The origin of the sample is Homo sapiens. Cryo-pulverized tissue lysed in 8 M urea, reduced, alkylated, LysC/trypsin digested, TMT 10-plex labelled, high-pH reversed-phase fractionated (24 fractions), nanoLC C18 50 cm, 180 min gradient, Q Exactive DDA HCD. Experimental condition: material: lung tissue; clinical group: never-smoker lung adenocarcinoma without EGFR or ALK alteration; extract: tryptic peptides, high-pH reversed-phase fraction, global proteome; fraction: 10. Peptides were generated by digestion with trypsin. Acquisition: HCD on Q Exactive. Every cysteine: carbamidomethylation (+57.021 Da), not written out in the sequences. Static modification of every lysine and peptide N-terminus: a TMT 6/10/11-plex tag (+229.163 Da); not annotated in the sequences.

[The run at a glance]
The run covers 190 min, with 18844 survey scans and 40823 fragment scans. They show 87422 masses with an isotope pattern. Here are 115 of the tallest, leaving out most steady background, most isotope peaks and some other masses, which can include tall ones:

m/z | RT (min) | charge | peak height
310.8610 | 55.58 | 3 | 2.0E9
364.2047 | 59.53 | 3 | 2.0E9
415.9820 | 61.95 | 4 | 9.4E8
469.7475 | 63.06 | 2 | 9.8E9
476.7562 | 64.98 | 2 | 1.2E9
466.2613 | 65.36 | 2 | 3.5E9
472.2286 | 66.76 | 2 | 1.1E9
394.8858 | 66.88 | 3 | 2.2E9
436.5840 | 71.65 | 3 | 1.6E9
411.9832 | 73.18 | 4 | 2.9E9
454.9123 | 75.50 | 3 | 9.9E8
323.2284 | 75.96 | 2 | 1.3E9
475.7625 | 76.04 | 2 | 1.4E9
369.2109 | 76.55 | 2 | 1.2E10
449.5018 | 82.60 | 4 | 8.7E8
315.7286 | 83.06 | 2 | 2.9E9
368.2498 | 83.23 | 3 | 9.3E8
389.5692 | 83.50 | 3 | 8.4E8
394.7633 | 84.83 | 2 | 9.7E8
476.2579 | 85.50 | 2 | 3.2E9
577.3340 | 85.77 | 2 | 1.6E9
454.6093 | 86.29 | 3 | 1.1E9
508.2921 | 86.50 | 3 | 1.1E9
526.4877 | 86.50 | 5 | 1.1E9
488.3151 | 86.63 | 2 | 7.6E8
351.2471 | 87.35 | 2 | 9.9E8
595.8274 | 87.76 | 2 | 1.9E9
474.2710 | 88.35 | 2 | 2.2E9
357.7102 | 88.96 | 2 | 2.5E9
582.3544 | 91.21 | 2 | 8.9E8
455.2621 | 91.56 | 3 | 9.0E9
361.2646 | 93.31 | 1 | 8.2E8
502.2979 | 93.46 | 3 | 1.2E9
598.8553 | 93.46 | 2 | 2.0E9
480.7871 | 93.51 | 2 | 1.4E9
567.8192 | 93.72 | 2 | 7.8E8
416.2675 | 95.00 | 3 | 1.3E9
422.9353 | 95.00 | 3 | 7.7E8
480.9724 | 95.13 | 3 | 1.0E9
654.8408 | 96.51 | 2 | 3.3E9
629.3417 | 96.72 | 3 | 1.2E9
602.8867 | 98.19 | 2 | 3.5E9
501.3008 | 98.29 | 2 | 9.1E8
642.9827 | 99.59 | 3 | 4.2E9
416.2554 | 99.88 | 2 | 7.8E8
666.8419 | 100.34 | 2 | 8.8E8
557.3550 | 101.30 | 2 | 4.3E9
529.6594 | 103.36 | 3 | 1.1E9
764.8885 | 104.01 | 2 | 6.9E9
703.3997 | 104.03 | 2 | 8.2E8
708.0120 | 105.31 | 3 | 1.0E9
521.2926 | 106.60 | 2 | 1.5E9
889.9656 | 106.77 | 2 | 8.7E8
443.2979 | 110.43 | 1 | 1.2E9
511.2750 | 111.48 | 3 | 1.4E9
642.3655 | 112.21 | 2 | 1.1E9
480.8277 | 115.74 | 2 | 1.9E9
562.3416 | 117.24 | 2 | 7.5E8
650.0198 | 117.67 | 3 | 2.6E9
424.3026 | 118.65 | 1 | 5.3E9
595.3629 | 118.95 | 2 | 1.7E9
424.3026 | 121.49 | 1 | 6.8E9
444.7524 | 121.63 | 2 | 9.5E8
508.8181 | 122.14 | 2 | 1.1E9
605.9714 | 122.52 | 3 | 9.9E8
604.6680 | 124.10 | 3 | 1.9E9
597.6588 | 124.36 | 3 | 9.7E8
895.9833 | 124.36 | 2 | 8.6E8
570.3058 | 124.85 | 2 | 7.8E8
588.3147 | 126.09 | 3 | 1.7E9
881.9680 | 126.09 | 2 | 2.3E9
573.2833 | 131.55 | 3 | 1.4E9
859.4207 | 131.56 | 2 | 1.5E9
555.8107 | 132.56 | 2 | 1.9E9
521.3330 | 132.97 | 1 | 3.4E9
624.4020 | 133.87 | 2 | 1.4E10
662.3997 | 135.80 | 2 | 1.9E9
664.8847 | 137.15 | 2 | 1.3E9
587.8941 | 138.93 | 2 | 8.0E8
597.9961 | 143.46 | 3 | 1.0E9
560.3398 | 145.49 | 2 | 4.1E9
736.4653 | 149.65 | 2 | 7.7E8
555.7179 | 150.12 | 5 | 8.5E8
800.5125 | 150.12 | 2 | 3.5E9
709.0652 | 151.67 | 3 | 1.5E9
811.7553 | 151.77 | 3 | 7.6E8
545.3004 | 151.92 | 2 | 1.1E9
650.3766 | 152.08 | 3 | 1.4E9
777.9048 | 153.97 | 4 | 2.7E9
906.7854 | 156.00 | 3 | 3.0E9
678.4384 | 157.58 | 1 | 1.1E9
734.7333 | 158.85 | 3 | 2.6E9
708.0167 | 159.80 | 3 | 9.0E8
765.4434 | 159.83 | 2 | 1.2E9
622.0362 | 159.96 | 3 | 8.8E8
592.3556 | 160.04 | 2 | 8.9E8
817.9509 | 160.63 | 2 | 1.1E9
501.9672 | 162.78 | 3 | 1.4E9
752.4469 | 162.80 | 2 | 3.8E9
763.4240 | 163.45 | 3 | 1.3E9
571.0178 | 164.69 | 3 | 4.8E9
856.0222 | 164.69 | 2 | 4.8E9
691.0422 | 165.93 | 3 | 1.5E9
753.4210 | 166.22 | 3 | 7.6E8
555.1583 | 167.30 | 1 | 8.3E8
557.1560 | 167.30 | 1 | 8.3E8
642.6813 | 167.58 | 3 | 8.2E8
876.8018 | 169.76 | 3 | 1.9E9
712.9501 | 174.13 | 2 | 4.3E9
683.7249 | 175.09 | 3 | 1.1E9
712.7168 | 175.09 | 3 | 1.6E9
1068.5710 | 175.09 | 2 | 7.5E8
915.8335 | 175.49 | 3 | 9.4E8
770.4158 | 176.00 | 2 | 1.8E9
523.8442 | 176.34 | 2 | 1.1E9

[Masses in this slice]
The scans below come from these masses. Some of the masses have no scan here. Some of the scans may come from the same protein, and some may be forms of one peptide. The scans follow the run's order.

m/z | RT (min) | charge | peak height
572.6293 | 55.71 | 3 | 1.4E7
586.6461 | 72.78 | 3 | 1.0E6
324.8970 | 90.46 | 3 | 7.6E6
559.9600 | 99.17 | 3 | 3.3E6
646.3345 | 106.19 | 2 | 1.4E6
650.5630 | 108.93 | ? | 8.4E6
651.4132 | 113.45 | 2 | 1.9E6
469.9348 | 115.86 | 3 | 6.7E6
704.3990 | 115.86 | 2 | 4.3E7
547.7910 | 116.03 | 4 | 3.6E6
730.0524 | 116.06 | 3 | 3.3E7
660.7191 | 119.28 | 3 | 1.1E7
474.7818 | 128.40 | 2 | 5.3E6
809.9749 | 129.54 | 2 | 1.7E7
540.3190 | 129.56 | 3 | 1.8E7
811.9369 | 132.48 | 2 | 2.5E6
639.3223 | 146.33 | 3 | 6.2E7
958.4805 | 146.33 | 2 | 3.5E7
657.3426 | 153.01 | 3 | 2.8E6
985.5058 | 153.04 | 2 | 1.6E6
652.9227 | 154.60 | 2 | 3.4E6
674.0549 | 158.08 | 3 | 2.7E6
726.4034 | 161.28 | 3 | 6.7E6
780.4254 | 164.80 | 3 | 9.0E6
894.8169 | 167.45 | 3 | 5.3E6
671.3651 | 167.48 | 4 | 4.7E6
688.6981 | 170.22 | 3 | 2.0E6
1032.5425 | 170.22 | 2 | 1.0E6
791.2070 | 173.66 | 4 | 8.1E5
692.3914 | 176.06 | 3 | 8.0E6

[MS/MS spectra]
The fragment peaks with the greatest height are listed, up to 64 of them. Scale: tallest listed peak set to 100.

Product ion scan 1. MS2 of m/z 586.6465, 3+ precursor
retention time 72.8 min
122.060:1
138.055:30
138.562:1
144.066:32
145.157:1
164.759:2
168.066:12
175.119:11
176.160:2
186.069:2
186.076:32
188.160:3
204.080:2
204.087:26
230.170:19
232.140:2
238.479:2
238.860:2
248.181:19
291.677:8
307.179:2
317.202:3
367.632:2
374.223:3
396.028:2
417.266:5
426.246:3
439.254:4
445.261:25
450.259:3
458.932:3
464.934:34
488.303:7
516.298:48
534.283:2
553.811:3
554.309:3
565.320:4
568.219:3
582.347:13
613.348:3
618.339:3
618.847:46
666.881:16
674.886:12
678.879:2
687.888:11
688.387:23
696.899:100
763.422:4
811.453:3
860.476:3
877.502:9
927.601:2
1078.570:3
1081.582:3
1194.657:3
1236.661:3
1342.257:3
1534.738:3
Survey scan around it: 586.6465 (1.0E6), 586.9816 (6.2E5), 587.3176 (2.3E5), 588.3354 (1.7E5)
Candidates: {"SGAAPPTPPRGR plus O-linked sugar of composition HexNAc1Hex1 (+365.132 Da), site not determined": 0.90}
Matched peaks:
m/z 696.899: Y0^2
m/z 516.298: b4
m/z 464.934: Y0^3
m/z 186.076: HexNAc-H2O
m/z 144.066: HexNAc fragment
m/z 138.055: HexNAc fragment
m/z 204.087: HexNAc
m/z 445.261: b3
m/z 230.170: intact tag
m/z 582.347: y5
m/z 168.066: HexNAc-2H2O
m/z 175.119: y1
m/z 877.502: y8
m/z 291.677: y5^2
m/z 488.303: a4
m/z 417.266: a3
m/z 439.254: y8^2
m/z 565.320: y5-NH3
m/z 763.422: y7-NH3
m/z 374.223: b2
m/z 811.453: b7
m/z 317.202: b1
m/z 860.476: y8-NH3
m/z 613.348: b5
m/z 232.140: y2

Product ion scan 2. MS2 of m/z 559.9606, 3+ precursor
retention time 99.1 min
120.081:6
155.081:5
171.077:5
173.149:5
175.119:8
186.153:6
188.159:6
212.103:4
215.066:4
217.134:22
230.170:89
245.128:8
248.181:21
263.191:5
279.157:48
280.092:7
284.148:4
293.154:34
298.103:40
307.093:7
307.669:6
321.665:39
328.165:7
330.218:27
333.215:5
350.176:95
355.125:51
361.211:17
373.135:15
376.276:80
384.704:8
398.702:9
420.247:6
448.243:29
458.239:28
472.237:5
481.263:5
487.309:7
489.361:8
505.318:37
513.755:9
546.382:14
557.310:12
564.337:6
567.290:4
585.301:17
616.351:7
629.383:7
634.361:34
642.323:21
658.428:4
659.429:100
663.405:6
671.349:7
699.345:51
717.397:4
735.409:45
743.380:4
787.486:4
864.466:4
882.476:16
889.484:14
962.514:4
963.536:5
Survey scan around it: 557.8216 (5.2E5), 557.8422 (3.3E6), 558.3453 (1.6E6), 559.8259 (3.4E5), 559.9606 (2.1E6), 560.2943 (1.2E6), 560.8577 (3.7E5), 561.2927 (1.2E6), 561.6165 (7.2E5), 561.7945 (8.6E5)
Candidates: {"MSHGGPFTEEK": 0.99}
Matched peaks:
m/z 350.176: b5^2
m/z 230.170: intact tag
m/z 376.276: y1
m/z 699.345: b5
m/z 735.409: y4
m/z 321.665: b4^2
m/z 505.318: y2
m/z 293.154: b3^2
m/z 634.361: y3
m/z 448.243: b2
m/z 217.134: internal PF-CO
m/z 642.323: b4
m/z 361.211: b1
m/z 585.301: b3
m/z 882.476: y5
m/z 557.310: a3
m/z 513.755: b8-H2O^2
m/z 398.702: b6^2
m/z 245.128: internal PF
m/z 616.351: y3-H2O
m/z 487.309: y2-H2O
m/z 671.349: a5
m/z 120.081: immonium F
m/z 420.247: a2
m/z 333.215: a1
m/z 155.081: internal GP
m/z 472.237: b7^2
m/z 481.263: y6-H2O^2
m/z 717.397: y4-H2O
m/z 212.103: internal GGP
m/z 864.466: y5-H2O
m/z 567.290: b3-H2O
m/z 284.148: b3-H2O^2

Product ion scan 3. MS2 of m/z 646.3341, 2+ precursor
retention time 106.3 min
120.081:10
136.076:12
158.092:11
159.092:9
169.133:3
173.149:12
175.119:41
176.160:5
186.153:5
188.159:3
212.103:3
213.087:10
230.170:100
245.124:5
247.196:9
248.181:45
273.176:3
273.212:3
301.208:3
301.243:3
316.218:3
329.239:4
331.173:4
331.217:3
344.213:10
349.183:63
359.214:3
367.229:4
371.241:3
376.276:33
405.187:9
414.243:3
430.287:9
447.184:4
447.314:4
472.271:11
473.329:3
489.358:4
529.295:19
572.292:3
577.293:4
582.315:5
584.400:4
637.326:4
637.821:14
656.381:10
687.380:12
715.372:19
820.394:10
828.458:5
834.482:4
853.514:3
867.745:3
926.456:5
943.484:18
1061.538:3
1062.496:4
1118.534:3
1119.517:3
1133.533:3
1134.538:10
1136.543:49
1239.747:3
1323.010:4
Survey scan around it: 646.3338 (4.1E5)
Candidates: {"NQGWLDSSR": 0.99}
Matched peaks:
m/z 230.170: intact tag
m/z 349.183: y3
m/z 175.119: y1
m/z 715.372: b4
m/z 529.295: b3
m/z 943.484: b6
m/z 637.821: precursor-NH3^2
m/z 687.380: a4
m/z 472.271: b2
m/z 158.092: y1-NH3
m/z 820.394: y7
m/z 344.213: b1
m/z 159.092: immonium W
m/z 926.456: b6-NH3
m/z 828.458: b5
m/z 245.124: y2-NH3
m/z 331.173: y3-H2O
m/z 447.184: y4-NH3
m/z 577.293: y5
m/z 637.326: precursor-H2O^2
m/z 316.218: a1

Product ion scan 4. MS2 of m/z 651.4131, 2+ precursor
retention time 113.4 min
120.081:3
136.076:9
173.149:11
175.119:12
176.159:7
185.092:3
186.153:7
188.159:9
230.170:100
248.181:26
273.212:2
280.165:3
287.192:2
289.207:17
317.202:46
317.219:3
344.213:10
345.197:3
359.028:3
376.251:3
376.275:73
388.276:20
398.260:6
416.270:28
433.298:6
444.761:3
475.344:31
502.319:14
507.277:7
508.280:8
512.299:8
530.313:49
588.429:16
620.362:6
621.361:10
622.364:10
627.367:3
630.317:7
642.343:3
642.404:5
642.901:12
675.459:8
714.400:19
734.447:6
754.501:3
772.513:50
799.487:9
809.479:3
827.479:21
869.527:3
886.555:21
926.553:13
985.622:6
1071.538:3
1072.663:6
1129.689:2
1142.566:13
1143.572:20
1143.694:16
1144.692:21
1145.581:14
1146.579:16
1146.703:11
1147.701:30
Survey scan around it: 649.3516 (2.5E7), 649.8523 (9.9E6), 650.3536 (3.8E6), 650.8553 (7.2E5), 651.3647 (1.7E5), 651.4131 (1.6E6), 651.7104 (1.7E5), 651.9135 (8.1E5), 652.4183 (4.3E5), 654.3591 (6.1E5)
Candidates: {"SVNPSLVK": 0.99}
Matched peaks:
m/z 230.170: intact tag
m/z 376.275: y1
m/z 772.513: y5
m/z 530.313: b3
m/z 317.202: b1
m/z 475.344: y2
m/z 416.270: b2
m/z 827.479: b6
m/z 886.555: y6
m/z 388.276: a2
m/z 714.400: b5
m/z 289.207: a1
m/z 588.429: y3
m/z 502.319: a3
m/z 926.553: b7
m/z 642.901: precursor-NH3^2
m/z 799.487: a6
m/z 675.459: y4
m/z 512.299: b3-H2O
m/z 985.622: y7
m/z 398.260: b2-H2O
m/z 642.404: precursor-H2O^2
m/z 185.092: internal PS
m/z 627.367: b4
m/z 809.479: b6-H2O
m/z 869.527: y6-NH3
m/z 754.501: y5-H2O

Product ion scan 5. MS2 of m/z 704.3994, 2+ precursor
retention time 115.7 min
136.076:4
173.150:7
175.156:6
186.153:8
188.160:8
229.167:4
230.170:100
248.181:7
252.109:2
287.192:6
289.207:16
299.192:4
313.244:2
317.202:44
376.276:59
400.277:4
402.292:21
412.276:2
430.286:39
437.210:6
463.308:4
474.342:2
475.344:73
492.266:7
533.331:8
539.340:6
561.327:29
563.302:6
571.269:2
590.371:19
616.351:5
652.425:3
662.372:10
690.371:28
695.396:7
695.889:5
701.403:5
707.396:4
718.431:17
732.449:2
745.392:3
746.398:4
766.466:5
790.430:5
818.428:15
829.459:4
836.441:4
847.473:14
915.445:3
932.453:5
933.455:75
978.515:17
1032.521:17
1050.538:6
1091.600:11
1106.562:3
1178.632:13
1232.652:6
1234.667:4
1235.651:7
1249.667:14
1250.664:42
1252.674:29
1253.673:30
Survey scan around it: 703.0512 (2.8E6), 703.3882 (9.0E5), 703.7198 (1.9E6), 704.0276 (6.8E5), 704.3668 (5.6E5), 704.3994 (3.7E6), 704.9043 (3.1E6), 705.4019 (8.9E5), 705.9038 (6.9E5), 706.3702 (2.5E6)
Candidates: {"SLMEQDVK": 0.99}
Matched peaks:
m/z 230.170: intact tag
m/z 933.455: b6
m/z 475.344: y2
m/z 376.276: y1
m/z 317.202: b1
m/z 430.286: b2
m/z 561.327: b3
m/z 690.371: b4
m/z 402.292: a2
m/z 590.371: y3
m/z 718.431: y4
m/z 978.515: y6
m/z 1032.521: b7
m/z 289.207: a1
m/z 818.428: b5
m/z 847.473: y5
m/z 1091.600: y7
m/z 662.372: a4
m/z 533.331: a3
m/z 695.396: precursor-H2O^2
m/z 701.403: y4-NH3
m/z 695.889: precursor-NH3^2
m/z 790.430: a5
m/z 829.459: y5-H2O
m/z 915.445: b6-H2O
m/z 412.276: b2-H2O

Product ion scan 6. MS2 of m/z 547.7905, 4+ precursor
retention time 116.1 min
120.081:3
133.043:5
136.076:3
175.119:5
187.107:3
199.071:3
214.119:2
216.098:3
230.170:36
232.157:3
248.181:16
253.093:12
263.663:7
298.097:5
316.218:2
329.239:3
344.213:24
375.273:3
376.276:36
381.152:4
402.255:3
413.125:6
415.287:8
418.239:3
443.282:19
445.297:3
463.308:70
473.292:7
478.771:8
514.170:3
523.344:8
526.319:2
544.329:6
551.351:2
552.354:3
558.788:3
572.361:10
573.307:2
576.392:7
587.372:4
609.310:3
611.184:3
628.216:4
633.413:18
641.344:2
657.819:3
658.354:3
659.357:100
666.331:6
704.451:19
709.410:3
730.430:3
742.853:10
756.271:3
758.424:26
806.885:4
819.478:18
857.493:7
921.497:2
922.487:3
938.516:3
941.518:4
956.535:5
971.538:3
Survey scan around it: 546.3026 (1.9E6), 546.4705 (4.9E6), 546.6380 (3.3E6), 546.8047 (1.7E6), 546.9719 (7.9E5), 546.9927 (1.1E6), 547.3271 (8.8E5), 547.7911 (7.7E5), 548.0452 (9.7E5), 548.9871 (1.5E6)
Candidates: {"NVTDVVNTCHDAGISK": 0.99}
Matched peaks:
m/z 659.357: b4
m/z 463.308: y2
m/z 376.276: y1
m/z 230.170: intact tag
m/z 758.424: b5
m/z 344.213: b1
m/z 704.451: y5
m/z 443.282: b2
m/z 819.478: y6
m/z 633.413: y4
m/z 253.093: internal HD
m/z 742.853: b11^2
m/z 478.771: y7^2
m/z 415.287: a2
m/z 857.493: b6
m/z 576.392: y3
m/z 544.329: b3
m/z 413.125: internal CHD
m/z 666.331: y10^2
m/z 956.535: y7
m/z 298.097: internal CH
m/z 133.043: immonium C(cam)
m/z 381.152: internal HDAG
m/z 806.885: b13^2
m/z 514.170: internal TCHD
m/z 609.310: y9^2
m/z 657.819: y10-NH3^2
m/z 445.297: y2-H2O
m/z 971.538: b7
m/z 232.157: y2^2
m/z 730.430: a5
m/z 558.788: y8^2
m/z 216.098: internal NT
m/z 316.218: a1
m/z 214.119: internal VN
m/z 641.344: b4-H2O
m/z 526.319: b3-H2O

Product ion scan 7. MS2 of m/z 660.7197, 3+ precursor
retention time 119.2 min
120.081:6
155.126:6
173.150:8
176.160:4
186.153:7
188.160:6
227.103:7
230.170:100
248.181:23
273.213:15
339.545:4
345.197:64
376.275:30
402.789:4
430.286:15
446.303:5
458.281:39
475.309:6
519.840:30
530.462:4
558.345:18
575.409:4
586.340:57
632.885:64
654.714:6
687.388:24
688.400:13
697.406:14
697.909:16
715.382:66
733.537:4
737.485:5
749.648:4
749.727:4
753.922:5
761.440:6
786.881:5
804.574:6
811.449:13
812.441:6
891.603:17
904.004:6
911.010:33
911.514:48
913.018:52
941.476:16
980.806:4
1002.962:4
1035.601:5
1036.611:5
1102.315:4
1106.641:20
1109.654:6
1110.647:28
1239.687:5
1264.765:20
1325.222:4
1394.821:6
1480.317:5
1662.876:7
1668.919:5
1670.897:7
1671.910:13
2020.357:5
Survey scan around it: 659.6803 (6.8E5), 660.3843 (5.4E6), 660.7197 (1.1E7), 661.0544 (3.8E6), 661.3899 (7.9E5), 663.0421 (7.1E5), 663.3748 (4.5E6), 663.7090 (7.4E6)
Candidates: {"DLQEPEFSAKK isolated at M+1": 0.99}
Matched peaks:
m/z 230.170: intact tag
m/z 715.382: b4
m/z 345.197: b1
m/z 632.885: y7^2
m/z 586.340: b3
m/z 458.281: b2
m/z 376.275: y1
m/z 519.840: y5^2
m/z 687.388: a4
m/z 1264.765: y7
m/z 558.345: a3
m/z 891.603: y4
m/z 941.476: b6
m/z 697.909: y8^2 isotope
m/z 430.286: a2
m/z 697.406: y8^2
m/z 688.400: y8-H2O^2
m/z 227.103: internal EP
m/z 654.714: precursor-NH3^3
m/z 812.441: b5
m/z 804.574: y3
m/z 120.081: immonium F
m/z 761.440: y9^2
m/z 446.303: y4^2
m/z 402.789: y3^2
m/z 733.537: y2

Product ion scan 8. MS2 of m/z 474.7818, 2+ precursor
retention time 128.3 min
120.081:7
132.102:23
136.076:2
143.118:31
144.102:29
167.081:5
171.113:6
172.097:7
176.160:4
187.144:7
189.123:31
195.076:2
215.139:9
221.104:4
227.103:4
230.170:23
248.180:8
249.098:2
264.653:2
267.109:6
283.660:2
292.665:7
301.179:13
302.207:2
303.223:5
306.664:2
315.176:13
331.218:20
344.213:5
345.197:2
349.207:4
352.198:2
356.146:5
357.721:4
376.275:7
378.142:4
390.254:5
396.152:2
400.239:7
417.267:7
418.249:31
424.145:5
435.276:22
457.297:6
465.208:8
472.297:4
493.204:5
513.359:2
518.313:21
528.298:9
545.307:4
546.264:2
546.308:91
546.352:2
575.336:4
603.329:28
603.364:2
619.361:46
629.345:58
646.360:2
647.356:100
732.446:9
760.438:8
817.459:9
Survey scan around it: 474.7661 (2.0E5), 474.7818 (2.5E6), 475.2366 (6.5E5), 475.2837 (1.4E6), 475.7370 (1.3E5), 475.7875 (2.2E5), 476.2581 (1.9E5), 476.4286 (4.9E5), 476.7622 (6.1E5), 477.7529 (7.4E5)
Candidates: {"TSQTIGL": 0.99}
Matched peaks:
m/z 647.356: b4
m/z 546.308: b3
m/z 629.345: b4-H2O
m/z 619.361: a4
m/z 418.249: b2
m/z 189.123: y2
m/z 230.170: intact tag
m/z 132.102: y1
m/z 518.313: a3
m/z 331.218: b1
m/z 528.298: b3-H2O
m/z 817.459: b6
m/z 215.139: internal TI
m/z 732.446: a5
m/z 760.438: b5
m/z 187.144: internal TI-CO
m/z 400.239: b2-H2O
m/z 171.113: y2-H2O
m/z 390.254: a2
m/z 303.223: a1
m/z 302.207: y3

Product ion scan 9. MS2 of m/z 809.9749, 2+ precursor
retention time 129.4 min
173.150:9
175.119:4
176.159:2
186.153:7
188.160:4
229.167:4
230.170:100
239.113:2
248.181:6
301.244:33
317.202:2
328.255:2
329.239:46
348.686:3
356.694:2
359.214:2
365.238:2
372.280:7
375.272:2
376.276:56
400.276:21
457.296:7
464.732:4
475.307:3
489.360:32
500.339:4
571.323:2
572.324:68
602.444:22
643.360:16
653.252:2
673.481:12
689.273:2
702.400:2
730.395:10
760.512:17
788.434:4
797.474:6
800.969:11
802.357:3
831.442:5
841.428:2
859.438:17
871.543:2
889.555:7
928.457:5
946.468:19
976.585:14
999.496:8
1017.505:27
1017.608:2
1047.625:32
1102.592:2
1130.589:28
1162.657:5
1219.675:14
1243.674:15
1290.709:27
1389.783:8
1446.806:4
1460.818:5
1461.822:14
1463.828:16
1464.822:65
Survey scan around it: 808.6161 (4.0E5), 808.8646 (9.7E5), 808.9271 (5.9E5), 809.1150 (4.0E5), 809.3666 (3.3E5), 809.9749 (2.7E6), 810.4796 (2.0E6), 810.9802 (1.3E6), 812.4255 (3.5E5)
Candidates: {"VAGDASESALLK": 0.99}
Matched peaks:
m/z 230.170: intact tag
m/z 572.324: b4
m/z 376.276: y1
m/z 329.239: b1
m/z 301.244: a1
m/z 1047.625: y8
m/z 489.360: y2
m/z 1130.589: b10
m/z 1017.505: b9
m/z 1290.709: y11
m/z 602.444: y3
m/z 400.276: b2
m/z 946.468: b8
m/z 760.512: y5
m/z 859.438: b7
m/z 643.360: b5
m/z 1243.674: b11
m/z 1219.675: y10
m/z 976.585: y7
m/z 673.481: y4
m/z 800.969: precursor-H2O^2
m/z 730.395: b6
m/z 999.496: b9-H2O
m/z 372.280: a2
m/z 889.555: y6
m/z 457.296: b3
m/z 1162.657: y9
m/z 928.457: b8-H2O
m/z 831.442: a7
m/z 841.428: b7-H2O
m/z 702.400: a6
m/z 871.543: y6-H2O
m/z 1102.592: a10

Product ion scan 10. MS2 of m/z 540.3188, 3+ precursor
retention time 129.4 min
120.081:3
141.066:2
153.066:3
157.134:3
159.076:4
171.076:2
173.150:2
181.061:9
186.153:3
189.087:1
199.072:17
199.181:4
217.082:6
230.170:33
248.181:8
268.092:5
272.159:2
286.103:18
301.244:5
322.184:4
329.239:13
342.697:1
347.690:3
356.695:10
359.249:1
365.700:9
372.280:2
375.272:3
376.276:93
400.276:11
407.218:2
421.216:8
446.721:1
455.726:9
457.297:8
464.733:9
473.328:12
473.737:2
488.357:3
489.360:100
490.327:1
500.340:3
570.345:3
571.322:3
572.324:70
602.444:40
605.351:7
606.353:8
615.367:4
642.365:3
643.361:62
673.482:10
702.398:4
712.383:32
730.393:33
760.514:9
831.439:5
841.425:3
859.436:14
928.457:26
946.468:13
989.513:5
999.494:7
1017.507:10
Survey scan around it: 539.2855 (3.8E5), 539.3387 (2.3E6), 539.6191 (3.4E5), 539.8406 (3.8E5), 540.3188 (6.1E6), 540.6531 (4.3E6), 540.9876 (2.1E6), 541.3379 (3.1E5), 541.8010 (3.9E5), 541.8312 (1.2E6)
Same neutral mass as scan 9, at another charge and at about the same time. Recurring here: scan 9's b7, b8, b9, y1, y2, y3, y4 and y5.
Candidates: {"VAGDASESALLK": 0.99}
Matched peaks:
m/z 489.360: y2
m/z 376.276: y1
m/z 572.324: b4
m/z 643.361: b5
m/z 602.444: y3
m/z 230.170: intact tag
m/z 730.393: b6
m/z 712.383: b6-H2O
m/z 928.457: b8-H2O
m/z 199.072: internal SE-H2O
m/z 859.436: b7
m/z 946.468: b8
m/z 329.239: b1
m/z 400.276: b2
m/z 673.482: y4
m/z 1017.507: b9
m/z 760.514: y5
m/z 457.297: b3
m/z 999.494: b9-H2O
m/z 217.082: internal SE
m/z 301.244: a1
m/z 831.439: a7
m/z 989.513: a9
m/z 159.076: internal AS
m/z 702.398: a6
m/z 615.367: a5
m/z 841.425: b7-H2O
m/z 272.159: internal SAL
m/z 372.280: a2
m/z 141.066: internal AS-H2O
m/z 359.249: y1-NH3
m/z 189.087: internal SE-CO

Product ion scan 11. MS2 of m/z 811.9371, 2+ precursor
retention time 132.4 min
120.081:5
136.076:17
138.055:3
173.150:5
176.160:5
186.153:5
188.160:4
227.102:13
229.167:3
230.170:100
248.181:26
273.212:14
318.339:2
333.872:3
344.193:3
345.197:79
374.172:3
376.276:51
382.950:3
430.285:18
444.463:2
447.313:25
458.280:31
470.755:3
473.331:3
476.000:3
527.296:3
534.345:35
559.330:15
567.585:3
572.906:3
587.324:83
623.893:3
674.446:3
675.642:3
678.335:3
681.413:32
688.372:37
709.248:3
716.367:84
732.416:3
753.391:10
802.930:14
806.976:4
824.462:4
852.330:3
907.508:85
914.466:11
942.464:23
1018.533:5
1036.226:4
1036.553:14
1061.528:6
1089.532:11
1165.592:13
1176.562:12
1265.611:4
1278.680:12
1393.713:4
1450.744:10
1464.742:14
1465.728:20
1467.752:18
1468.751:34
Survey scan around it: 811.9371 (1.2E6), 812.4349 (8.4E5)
Candidates: {"DLQ[Deamidated]EPEFSAK": 0.99}
Matched peaks:
m/z 230.170: intact tag
m/z 907.508: y6
m/z 716.367: b4
m/z 587.324: b3
m/z 345.197: b1
m/z 376.276: y1
m/z 688.372: a4
m/z 534.345: y3
m/z 681.413: y4
m/z 458.280: b2
m/z 447.313: y2
m/z 942.464: b6
m/z 430.285: a2
m/z 559.330: a3
m/z 1036.553: y7
m/z 802.930: precursor-H2O^2
m/z 1165.592: y8
m/z 227.102: internal EP
m/z 1278.680: y9
m/z 1176.562: b8
m/z 1089.532: b7
m/z 914.466: a6
m/z 1018.533: y7-H2O
m/z 120.081: immonium F
m/z 374.172: internal PEF

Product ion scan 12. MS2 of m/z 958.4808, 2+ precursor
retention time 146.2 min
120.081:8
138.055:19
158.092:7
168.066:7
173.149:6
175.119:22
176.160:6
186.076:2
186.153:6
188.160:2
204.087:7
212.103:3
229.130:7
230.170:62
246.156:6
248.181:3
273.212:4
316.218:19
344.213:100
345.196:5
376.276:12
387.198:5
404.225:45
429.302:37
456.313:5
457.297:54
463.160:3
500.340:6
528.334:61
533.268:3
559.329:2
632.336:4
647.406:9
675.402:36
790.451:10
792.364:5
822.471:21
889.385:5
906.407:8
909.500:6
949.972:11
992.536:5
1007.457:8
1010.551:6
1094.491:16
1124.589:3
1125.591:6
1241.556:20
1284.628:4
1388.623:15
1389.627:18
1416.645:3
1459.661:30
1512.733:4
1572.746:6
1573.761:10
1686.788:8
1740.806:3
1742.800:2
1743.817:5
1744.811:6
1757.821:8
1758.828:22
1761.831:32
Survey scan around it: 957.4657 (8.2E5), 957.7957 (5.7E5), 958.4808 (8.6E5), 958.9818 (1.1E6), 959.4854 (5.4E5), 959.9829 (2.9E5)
Candidates: {"NIAFFSTNCVEGTAR": 0.99}
Matched peaks:
m/z 344.213: b1
m/z 230.170: intact tag
m/z 528.334: b3
m/z 457.297: b2
m/z 404.225: y4
m/z 429.302: a2
m/z 675.402: b4
m/z 1459.661: y13
m/z 175.119: y1
m/z 822.471: b5
m/z 1241.556: y11
m/z 316.218: a1
m/z 1389.627: y12 isotope
m/z 1094.491: y10
m/z 1388.623: y12
m/z 949.972: precursor-NH3^2
m/z 1573.761: y14 isotope
m/z 647.406: a4
m/z 120.081: immonium F
m/z 1007.457: y9
m/z 906.407: y8
m/z 229.130: y2-NH3
m/z 158.092: y1-NH3
m/z 1010.551: b7
m/z 500.340: a3
m/z 1572.746: y14
m/z 246.156: y2
m/z 909.500: b6
m/z 792.364: y7
m/z 889.385: y8-NH3
m/z 387.198: y4-NH3
m/z 992.536: b7-H2O
m/z 1284.628: b9
m/z 1512.733: b11
m/z 632.336: y6
m/z 533.268: y5
m/z 463.160: internal STNC
m/z 1124.589: b8

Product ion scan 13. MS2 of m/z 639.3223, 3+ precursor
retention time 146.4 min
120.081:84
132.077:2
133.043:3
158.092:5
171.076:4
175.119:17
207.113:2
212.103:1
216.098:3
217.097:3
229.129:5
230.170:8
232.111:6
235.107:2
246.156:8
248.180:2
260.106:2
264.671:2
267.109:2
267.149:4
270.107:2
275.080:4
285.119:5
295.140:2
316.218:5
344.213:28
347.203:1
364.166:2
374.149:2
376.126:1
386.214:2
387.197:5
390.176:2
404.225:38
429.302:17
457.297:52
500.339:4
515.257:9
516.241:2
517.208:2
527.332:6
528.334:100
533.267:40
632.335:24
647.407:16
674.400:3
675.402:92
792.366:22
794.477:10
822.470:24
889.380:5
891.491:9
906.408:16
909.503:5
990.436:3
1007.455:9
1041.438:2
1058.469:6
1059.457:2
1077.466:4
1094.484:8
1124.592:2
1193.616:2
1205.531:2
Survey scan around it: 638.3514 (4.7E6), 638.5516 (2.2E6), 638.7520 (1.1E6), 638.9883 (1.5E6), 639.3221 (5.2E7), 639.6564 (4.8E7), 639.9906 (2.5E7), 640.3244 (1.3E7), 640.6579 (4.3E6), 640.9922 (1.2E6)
The same neutral mass as scan 12, in a different charge state and at about the same time. The peaks in common include scan 12's y2, y4, y5, y6, y7, y8, y9 and y10.
Candidates: {"NIAFFSTNCVEGTAR": 0.99}
Matched peaks:
m/z 528.334: b3
m/z 675.402: b4
m/z 120.081: immonium F
m/z 457.297: b2
m/z 533.267: y5
m/z 404.225: y4
m/z 344.213: b1
m/z 822.470: b5
m/z 632.335: y6
m/z 792.366: y7
m/z 429.302: a2
m/z 175.119: y1
m/z 906.408: y8
m/z 647.407: a4
m/z 794.477: a5
m/z 891.491: b6-H2O
m/z 515.257: y5-H2O
m/z 1007.455: y9
m/z 230.170: intact tag
m/z 1094.484: y10
m/z 246.156: y2
m/z 232.111: internal CV-CO
m/z 909.503: b6
m/z 889.380: y8-NH3
m/z 229.129: y2-NH3
m/z 316.218: a1
m/z 158.092: y1-NH3
m/z 387.197: y4-NH3
m/z 500.339: a3
m/z 275.080: internal NC
m/z 1077.466: y10-NH3
m/z 216.098: internal TN
m/z 133.043: immonium C(cam)
m/z 217.097: internal FS-H2O
m/z 990.436: y9-NH3
m/z 516.241: y5-NH3
m/z 260.106: internal CV
m/z 235.107: internal FS
m/z 207.113: internal FS-CO
m/z 386.214: y4-H2O
m/z 1124.592: b8
m/z 374.149: internal NCV
m/z 376.126: internal TNC
m/z 347.203: y3

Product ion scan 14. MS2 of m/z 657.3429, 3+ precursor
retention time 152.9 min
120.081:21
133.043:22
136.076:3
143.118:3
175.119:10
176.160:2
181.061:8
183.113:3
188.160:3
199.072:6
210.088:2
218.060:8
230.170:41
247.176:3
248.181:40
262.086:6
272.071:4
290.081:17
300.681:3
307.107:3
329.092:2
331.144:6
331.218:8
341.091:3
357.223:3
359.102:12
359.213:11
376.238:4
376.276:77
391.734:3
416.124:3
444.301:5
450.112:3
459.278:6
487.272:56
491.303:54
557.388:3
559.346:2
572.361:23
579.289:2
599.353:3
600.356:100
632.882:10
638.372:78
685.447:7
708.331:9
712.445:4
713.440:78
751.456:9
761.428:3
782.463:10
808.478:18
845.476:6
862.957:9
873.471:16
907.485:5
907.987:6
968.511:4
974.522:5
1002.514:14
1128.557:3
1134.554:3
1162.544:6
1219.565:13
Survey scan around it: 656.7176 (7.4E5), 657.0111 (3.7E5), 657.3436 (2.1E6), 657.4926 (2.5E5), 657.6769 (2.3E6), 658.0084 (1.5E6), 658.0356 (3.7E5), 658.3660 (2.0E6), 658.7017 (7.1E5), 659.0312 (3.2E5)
Candidates: {"EQLICECGLFDK": 0.99}
Matched peaks:
m/z 600.356: b3
m/z 713.440: b4
m/z 638.372: y3
m/z 376.276: y1
m/z 487.272: b2
m/z 491.303: y2
m/z 230.170: intact tag
m/z 572.361: a3
m/z 133.043: immonium C(cam)
m/z 120.081: immonium F
m/z 808.478: y5
m/z 290.081: internal CE
m/z 873.471: b5
m/z 1002.514: b6
m/z 1219.565: b8
m/z 359.213: b1
m/z 751.456: y4
m/z 331.218: a1
m/z 218.060: internal CG
m/z 685.447: a4
m/z 262.086: internal CE-CO
m/z 331.144: internal CGL
m/z 459.278: a2
m/z 1162.544: b7
m/z 845.476: a5
m/z 974.522: a6
m/z 968.511: y6
m/z 272.071: internal CE-H2O
m/z 1134.554: a7
m/z 450.112: internal CEC

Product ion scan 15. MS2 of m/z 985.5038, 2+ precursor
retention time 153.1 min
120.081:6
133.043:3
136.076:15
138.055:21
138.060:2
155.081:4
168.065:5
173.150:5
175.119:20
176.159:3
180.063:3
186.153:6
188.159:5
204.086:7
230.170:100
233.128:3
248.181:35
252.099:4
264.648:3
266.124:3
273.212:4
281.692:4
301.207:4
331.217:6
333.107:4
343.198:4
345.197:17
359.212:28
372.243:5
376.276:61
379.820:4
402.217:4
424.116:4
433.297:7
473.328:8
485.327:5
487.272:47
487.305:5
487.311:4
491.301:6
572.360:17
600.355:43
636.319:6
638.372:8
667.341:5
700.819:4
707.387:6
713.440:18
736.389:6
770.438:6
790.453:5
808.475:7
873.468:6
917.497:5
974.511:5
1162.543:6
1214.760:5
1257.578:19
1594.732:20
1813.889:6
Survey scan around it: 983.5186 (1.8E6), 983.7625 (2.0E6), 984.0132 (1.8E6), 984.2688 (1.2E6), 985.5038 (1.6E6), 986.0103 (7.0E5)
Same neutral mass as scan 14, at another charge and at about the same time. Recurring here: scan 14's b3, b4, b5, b7, y1, y2, y3 and y5.
Candidates: {"EQLICECGLFDK": 0.90}
Matched peaks:
m/z 230.170: intact tag
m/z 376.276: y1
m/z 487.272: b2
m/z 600.355: b3
m/z 359.212: b1
m/z 1594.732: b11
m/z 1257.578: y8
m/z 713.440: b4
m/z 572.360: a3
m/z 638.372: y3
m/z 808.475: y5
m/z 873.468: b5
m/z 1162.543: b7
m/z 120.081: immonium F
m/z 331.217: a1
m/z 491.301: y2
m/z 133.043: immonium C(cam)

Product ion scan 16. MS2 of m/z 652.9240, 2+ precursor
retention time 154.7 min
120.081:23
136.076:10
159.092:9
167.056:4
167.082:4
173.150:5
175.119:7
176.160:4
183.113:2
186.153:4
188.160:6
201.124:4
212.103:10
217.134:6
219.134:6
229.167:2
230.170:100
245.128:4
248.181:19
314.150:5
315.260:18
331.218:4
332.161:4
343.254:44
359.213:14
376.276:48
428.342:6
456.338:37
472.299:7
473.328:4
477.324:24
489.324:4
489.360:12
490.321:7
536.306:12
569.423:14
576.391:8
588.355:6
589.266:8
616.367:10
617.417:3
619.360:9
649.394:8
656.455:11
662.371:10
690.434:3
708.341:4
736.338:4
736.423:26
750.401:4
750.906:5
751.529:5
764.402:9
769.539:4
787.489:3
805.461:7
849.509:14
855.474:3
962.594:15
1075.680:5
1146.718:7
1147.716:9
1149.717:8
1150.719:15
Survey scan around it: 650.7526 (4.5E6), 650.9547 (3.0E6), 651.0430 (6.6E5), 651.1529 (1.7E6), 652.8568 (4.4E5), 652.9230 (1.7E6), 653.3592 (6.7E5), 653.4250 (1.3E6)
Candidates: {"LIISLCK": 0.95}
Matched peaks:
m/z 230.170: intact tag
m/z 376.276: y1
m/z 343.254: b1
m/z 456.338: b2
m/z 736.423: y4
m/z 315.260: a1
m/z 962.594: y6
m/z 849.509: y5
m/z 569.423: b3
m/z 536.306: y2
m/z 656.455: b4
m/z 649.394: y3
m/z 428.342: a2
m/z 751.529: b5-H2O
m/z 769.539: b5

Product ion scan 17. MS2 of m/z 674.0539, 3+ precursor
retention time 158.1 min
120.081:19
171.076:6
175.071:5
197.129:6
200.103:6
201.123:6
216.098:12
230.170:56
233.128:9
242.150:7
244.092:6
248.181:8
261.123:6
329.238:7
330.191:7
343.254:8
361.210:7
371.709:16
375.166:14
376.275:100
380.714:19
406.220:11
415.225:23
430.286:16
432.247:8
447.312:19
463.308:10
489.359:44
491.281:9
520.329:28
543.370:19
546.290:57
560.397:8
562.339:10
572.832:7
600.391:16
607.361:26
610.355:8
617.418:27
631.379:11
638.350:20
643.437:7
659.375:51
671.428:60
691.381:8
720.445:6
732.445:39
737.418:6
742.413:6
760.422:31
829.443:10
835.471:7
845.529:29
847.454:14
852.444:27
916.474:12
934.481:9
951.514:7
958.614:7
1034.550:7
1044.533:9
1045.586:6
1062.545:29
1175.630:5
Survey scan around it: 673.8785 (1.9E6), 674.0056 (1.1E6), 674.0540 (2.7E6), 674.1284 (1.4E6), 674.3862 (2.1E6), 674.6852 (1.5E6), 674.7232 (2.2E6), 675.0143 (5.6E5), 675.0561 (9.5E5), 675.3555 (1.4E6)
Candidates: {"MANITSSQILDQLK": 0.99}
Matched peaks:
m/z 376.275: y1
m/z 546.290: b3
m/z 230.170: intact tag
m/z 659.375: b4
m/z 489.359: y2
m/z 732.445: y4
m/z 760.422: b5
m/z 845.529: y5
m/z 1062.545: b8
m/z 617.418: y3
m/z 600.391: y3-NH3
m/z 847.454: b6
m/z 216.098: internal SQ
m/z 916.474: b7-H2O
m/z 631.379: a4
m/z 829.443: b6-H2O
m/z 934.481: b7
m/z 1044.533: b8-H2O
m/z 432.247: b2
m/z 1034.550: a8
m/z 361.210: b1
m/z 958.614: y6
m/z 242.150: internal QI
m/z 742.413: b5-H2O
m/z 244.092: internal DQ
m/z 1175.630: b9
m/z 175.071: internal SS

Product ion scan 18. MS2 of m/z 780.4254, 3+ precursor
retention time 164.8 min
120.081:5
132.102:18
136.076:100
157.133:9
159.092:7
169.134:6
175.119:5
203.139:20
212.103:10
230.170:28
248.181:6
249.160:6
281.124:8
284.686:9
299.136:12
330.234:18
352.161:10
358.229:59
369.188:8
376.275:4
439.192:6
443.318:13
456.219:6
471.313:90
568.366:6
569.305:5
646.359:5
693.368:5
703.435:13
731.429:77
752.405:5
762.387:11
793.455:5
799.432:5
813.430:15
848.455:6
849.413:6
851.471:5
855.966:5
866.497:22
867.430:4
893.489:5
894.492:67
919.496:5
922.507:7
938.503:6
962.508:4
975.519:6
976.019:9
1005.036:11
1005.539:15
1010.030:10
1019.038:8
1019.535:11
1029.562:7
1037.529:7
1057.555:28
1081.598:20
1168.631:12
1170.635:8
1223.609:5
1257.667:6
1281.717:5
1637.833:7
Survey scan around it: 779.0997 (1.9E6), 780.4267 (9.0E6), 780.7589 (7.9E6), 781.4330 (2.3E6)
Candidates: {"QLPYYYLSPDRIPNSVAI isolated at M+1": 0.99}
Matched peaks:
m/z 136.076: immonium Y
m/z 471.313: b2
m/z 731.429: b4
m/z 894.492: b5
m/z 358.229: b1
m/z 230.170: intact tag
m/z 1057.555: b6
m/z 866.497: a5
m/z 1081.598: y10
m/z 203.139: y2
m/z 330.234: a1
m/z 132.102: y1
m/z 813.430: b11^2
m/z 703.435: a4
m/z 443.318: a2
m/z 299.136: internal PNS
m/z 1168.631: y11
m/z 1019.535: b15^2 isotope
m/z 1010.030: b15-H2O^2
m/z 212.103: internal PN
m/z 976.019: b14^2 isotope
m/z 1170.635: b7
m/z 281.124: internal PNS-H2O
m/z 1019.038: b15^2
m/z 369.188: internal PDR
m/z 1029.562: a6
m/z 975.519: b14^2
m/z 568.366: b3
m/z 456.219: internal SPDR
m/z 1257.667: b8
m/z 693.368: internal PDRIPN
m/z 1281.717: y12

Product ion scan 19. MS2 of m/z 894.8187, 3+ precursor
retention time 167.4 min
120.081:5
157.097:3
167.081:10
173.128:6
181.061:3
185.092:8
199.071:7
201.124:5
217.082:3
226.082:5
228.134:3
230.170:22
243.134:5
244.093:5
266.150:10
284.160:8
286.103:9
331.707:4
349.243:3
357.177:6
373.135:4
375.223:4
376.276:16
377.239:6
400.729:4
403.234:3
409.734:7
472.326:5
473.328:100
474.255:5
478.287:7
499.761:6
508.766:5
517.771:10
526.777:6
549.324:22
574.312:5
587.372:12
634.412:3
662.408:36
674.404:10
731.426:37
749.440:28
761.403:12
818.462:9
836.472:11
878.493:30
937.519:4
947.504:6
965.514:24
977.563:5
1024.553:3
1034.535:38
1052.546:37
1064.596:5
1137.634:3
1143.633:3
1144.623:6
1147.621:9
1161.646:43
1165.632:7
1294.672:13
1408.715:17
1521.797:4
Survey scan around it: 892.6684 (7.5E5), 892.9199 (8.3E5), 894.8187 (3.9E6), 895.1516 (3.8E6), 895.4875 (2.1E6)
Candidates: {"FTALSSESIENLPSVFGSNPK": 0.99}
Matched peaks:
m/z 473.328: y2
m/z 1161.646: y9
m/z 1034.535: b8-H2O
m/z 731.426: y5
m/z 1052.546: b8
m/z 662.408: b4
m/z 878.493: y6
m/z 749.440: b5
m/z 965.514: b7
m/z 549.324: b3
m/z 230.170: intact tag
m/z 1408.715: b11
m/z 376.276: y1
m/z 1294.672: b10
m/z 587.372: y3
m/z 836.472: b6
m/z 167.081: internal PS-H2O
m/z 266.150: internal PSV-H2O
m/z 674.404: y4
m/z 1147.621: b9-H2O
m/z 818.462: b6-H2O
m/z 284.160: internal PSV
m/z 185.092: internal PS
m/z 199.071: internal SE-H2O
m/z 478.287: b2
m/z 1165.632: b9
m/z 947.504: b7-H2O
m/z 357.177: internal IEN
m/z 377.239: b1
m/z 173.128: internal LS-CO
m/z 1144.623: y9-NH3
m/z 226.082: internal EN-H2O
m/z 977.563: y7
m/z 1064.596: y8
m/z 120.081: immonium F
m/z 201.124: internal LS
m/z 244.093: internal EN
m/z 243.134: internal IE
m/z 1521.797: b12
m/z 937.519: a7
m/z 228.134: internal NL
m/z 217.082: internal SE
m/z 1143.633: y9-H2O
m/z 157.097: internal PS-CO
m/z 349.243: a1
m/z 1024.553: a8
m/z 634.412: a4
m/z 1137.634: a9

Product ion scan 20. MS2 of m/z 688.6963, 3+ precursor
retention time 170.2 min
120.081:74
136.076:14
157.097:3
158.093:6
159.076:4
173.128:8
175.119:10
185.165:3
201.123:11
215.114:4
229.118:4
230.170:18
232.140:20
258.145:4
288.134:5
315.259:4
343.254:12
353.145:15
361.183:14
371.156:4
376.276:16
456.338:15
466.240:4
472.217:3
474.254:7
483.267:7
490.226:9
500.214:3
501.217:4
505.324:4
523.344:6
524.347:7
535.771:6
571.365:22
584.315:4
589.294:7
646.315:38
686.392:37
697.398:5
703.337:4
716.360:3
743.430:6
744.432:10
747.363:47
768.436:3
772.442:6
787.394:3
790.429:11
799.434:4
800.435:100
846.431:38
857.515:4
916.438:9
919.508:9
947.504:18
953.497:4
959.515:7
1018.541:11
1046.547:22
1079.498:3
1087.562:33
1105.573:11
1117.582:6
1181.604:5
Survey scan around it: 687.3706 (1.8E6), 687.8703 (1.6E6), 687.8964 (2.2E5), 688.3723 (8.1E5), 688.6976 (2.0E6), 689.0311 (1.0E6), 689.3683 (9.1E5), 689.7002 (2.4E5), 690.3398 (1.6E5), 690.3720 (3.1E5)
Candidates: {"LLDDNFASIVTGVEEGR": 0.99}
Matched peaks:
m/z 800.435: b5
m/z 120.081: immonium F
m/z 747.363: y7
m/z 846.431: y8
m/z 646.315: y6
m/z 686.392: b4
m/z 1087.562: b8-H2O
m/z 1046.547: y10
m/z 571.365: b3
m/z 232.140: y2
m/z 230.170: intact tag
m/z 947.504: b6
m/z 456.338: b2
m/z 361.183: y3
m/z 343.254: b1
m/z 201.123: internal SI
m/z 1018.541: b7
m/z 1105.573: b8
m/z 175.119: y1
m/z 919.508: a6
m/z 490.226: y4
m/z 173.128: internal SI-CO
m/z 959.515: y9
m/z 589.294: y5
m/z 158.093: y1-NH3
m/z 772.442: a5
m/z 1117.582: y11
m/z 229.118: internal LD
m/z 258.145: internal VTG
m/z 215.114: y2-NH3
m/z 315.259: a1
m/z 159.076: internal AS
m/z 472.217: y4-H2O
m/z 157.097: internal GV

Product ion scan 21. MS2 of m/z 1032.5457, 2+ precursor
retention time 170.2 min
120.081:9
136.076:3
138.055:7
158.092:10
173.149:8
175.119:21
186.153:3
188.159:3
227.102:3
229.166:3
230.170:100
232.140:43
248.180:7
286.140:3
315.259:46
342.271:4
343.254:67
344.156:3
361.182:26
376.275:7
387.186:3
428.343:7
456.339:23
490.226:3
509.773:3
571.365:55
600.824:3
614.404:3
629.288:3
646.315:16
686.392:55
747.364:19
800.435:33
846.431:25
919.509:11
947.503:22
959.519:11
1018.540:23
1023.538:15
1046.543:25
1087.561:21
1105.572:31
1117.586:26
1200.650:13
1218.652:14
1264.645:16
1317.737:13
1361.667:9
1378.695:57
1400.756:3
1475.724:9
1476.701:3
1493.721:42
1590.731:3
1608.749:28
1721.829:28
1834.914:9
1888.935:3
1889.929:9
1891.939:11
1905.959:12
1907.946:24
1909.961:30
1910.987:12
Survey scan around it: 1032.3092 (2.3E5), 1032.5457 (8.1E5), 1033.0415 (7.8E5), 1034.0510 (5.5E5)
The same neutral mass as scan 20, in a different charge state and at about the same time. Shared peaks include that scan's y3, y4, y6, y7, y8, y9, y10 and y11.
Candidates: {"LLDDNFASIVTGVEEGR": 0.99}
Matched peaks:
m/z 230.170: intact tag
m/z 343.254: b1
m/z 1378.695: y13
m/z 571.365: b3
m/z 686.392: b4
m/z 315.259: a1
m/z 232.140: y2
m/z 1493.721: y14
m/z 800.435: b5
m/z 1105.572: b8
m/z 1721.829: y16
m/z 1608.749: y15
m/z 361.182: y3
m/z 1117.586: y11
m/z 846.431: y8
m/z 1046.543: y10
m/z 1018.540: b7
m/z 456.339: b2
m/z 947.503: b6
m/z 175.119: y1
m/z 1087.561: b8-H2O
m/z 747.364: y7
m/z 1264.645: y12
m/z 646.315: y6
m/z 1023.538: precursor-H2O^2
m/z 1218.652: b9
m/z 1200.650: b9-H2O
m/z 919.509: a6
m/z 959.519: y9
m/z 158.092: y1-NH3
m/z 1361.667: y13-NH3
m/z 1475.724: y14-H2O
m/z 120.081: immonium F
m/z 428.343: a2
m/z 490.226: y4
m/z 344.156: y3-NH3
m/z 1590.731: y15-H2O
m/z 1400.756: b11-H2O
m/z 1476.701: y14-NH3
m/z 286.140: internal GVE
m/z 629.288: y6-NH3
m/z 387.186: internal TGVE

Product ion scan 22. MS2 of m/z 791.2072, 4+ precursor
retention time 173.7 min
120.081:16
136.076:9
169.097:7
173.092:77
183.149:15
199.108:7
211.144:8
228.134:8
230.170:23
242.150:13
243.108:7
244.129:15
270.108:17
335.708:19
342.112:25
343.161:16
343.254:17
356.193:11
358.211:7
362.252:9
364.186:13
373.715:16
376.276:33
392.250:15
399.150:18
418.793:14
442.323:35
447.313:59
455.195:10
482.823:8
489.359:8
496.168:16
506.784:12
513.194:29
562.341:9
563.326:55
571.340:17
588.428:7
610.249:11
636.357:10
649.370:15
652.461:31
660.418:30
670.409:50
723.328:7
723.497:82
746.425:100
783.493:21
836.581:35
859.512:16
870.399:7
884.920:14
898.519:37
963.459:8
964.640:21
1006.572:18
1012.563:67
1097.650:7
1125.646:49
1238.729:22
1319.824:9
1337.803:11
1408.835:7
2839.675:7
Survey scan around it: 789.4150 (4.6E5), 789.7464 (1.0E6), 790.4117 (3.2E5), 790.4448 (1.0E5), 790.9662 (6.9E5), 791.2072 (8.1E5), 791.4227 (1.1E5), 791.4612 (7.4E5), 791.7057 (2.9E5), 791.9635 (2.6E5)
Candidates: {"IVPIAIQLNQIPGDENPIFLPSDAK isolated at M+1": 0.98}
Matched peaks:
m/z 746.425: y5
m/z 723.497: b5
m/z 447.313: y2
m/z 442.323: b2
m/z 836.581: b6
m/z 376.276: y1
m/z 652.461: b4
m/z 513.194: internal PGDEN
m/z 230.170: intact tag
m/z 964.640: b7
m/z 399.150: internal PGDE
m/z 1006.572: y7
m/z 343.254: b1
m/z 270.108: internal PGD
m/z 373.715: y5^2
m/z 859.512: y6
m/z 120.081: immonium F
m/z 649.370: y4
m/z 356.193: internal QLN
m/z 610.249: internal PGDENP
m/z 1319.824: b10
m/z 562.341: y3
m/z 358.211: internal PIF

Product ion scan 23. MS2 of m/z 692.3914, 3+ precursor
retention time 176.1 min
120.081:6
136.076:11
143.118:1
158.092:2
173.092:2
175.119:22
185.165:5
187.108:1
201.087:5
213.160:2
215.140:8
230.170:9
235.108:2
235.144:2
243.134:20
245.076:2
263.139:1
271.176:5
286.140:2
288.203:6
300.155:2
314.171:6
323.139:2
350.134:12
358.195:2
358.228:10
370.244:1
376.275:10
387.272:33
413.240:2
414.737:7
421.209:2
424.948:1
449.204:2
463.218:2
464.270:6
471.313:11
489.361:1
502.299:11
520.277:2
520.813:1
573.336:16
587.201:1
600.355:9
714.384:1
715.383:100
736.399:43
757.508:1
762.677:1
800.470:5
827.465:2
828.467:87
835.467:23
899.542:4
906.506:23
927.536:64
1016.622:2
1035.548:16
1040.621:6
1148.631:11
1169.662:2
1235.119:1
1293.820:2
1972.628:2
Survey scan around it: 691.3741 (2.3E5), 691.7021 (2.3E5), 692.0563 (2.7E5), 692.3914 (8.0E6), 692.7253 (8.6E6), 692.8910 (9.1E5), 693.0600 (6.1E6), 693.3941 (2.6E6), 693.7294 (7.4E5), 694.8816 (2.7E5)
Candidates: {"QLEDLVIEAVYADVLR": 0.99}
Matched peaks:
m/z 715.383: b4
m/z 828.467: b5
m/z 927.536: b6
m/z 736.399: y6
m/z 387.272: y3
m/z 835.467: y7
m/z 906.506: y8
m/z 175.119: y1
m/z 243.134: internal LE
m/z 1035.548: y9
m/z 573.336: y5
m/z 350.134: internal YAD
m/z 1148.631: y10
m/z 471.313: b2
m/z 136.076: immonium Y
m/z 502.299: y4
m/z 358.228: b1
m/z 230.170: intact tag
m/z 600.355: b3
m/z 215.140: internal LE-CO
m/z 314.171: internal IEA
m/z 288.203: y2
m/z 1040.621: b7
m/z 185.165: internal LV-CO
m/z 201.087: internal EA
m/z 271.176: y2-NH3
m/z 800.470: a5
m/z 899.542: a6
m/z 449.204: internal VYAD
m/z 213.160: internal LV
m/z 235.108: internal YA
m/z 300.155: internal EAV
m/z 235.144: internal VY-CO
m/z 1169.662: b8
m/z 245.076: internal ED
m/z 463.218: internal EAVY
m/z 158.092: y1-NH3
m/z 413.240: internal VIEA
m/z 286.140: internal ADV
m/z 173.092: internal EA-CO
m/z 263.139: internal VY
m/z 370.244: y3-NH3

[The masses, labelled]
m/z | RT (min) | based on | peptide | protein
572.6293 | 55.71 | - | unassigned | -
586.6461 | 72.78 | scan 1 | SGAAPPTPPRGR plus O-linked sugar of composition HexNAc1Hex1 (+365.132 Da), site not determined | LTBP2
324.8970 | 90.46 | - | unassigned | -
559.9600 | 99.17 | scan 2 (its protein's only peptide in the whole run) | MSHGGPFTEEK | SLC15A4 (rests on one peptide)
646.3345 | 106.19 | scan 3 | NQGWLDSSR | FERMT2
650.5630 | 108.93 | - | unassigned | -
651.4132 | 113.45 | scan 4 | SVNPSLVK | LTBP2
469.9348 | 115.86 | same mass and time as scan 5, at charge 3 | SLMEQDVK | FERMT2
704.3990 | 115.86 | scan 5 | SLMEQDVK | FERMT2
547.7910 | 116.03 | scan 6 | NVTDVVNTCHDAGISK | RTCB
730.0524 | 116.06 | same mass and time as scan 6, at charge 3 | NVTDVVNTCHDAGISK | RTCB
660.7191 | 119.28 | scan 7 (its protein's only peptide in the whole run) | DLQEPEFSAKK isolated at M+1 | HNMT (rests on one peptide)
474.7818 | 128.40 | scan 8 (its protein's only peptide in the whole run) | TSQTIGL | CD53 (rests on one peptide)
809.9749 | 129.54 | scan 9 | VAGDASESALLK | ATP1A1 (or a close relative)
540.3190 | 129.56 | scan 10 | VAGDASESALLK | ATP1A1 (or a close relative)
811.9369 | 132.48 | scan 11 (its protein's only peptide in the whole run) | DLQ[Deamidated]EPEFSAK | HNMT (rests on one peptide)
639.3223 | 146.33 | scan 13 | NIAFFSTNCVEGTAR | ATP1A1
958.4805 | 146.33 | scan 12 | NIAFFSTNCVEGTAR | ATP1A1
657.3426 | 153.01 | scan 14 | EQLICECGLFDK | ALOX5
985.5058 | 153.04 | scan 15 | EQLICECGLFDK | ALOX5
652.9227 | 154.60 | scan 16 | LIISLCK | GBF1 (or a close relative)
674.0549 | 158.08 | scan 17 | MANITSSQILDQLK | UBAP2
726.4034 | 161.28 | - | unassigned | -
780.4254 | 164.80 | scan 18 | QLPYYYLSPDRIPNSVAI isolated at M+1 | ALOX5
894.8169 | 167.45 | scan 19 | FTALSSESIENLPSVFGSNPK | GBF1
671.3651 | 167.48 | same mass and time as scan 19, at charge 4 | FTALSSESIENLPSVFGSNPK | GBF1
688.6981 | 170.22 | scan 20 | LLDDNFASIVTGVEEGR | ATP1A1 (or a close relative)
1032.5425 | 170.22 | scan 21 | LLDDNFASIVTGVEEGR | ATP1A1 (or a close relative)
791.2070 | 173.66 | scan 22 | IVPIAIQLNQIPGDENPIFLPSDAK isolated at M+1 | ALOX5
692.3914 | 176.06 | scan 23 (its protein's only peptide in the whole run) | QLEDLVIEAVYADVLR | COPS7A (rests on one peptide)

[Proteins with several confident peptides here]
- Scans 1 and 4: 2 peptides of Latent-transforming growth factor beta-binding protein 2 (LTBP2, Q14767). These scans cover residues 151-162 and 468-475 of its 1821 residues.
- Scans 3 and 5: 2 peptides of Fermitin family homolog 2 (FERMT2, Q96AC1). These scans cover residues 249-265 of its 680 residues.
- Scans 7 and 11: 2 peptides of Histamine N-methyltransferase (HNMT, P50135). These scans cover residues 265-275 of its 292 residues.
- Scans 9, 10, 12, 13, 20 and 21: 3 peptides of Sodium/potassium-transporting ATPase subunit alpha-1 (ATP1A1, P05023). These scans cover residues 241-255, 447-458 and 750-766 of its 1023 residues. 2 of the peptides could also come from a close relative.
- Scans 14, 15, 18 and 22: 3 peptides of Polyunsaturated fatty acid 5-lipoxygenase (ALOX5, P09917). These scans cover residues 321-345, 413-424 and 657-674 of its 674 residues.
- Scans 16 and 19: 2 peptides of Golgi-specific brefeldin A-resistance guanine nucleotide exchange factor 1 (GBF1, Q92538). These scans cover residues 978-1005 of its 1860 residues. 1 of the peptides could also come from a close relative.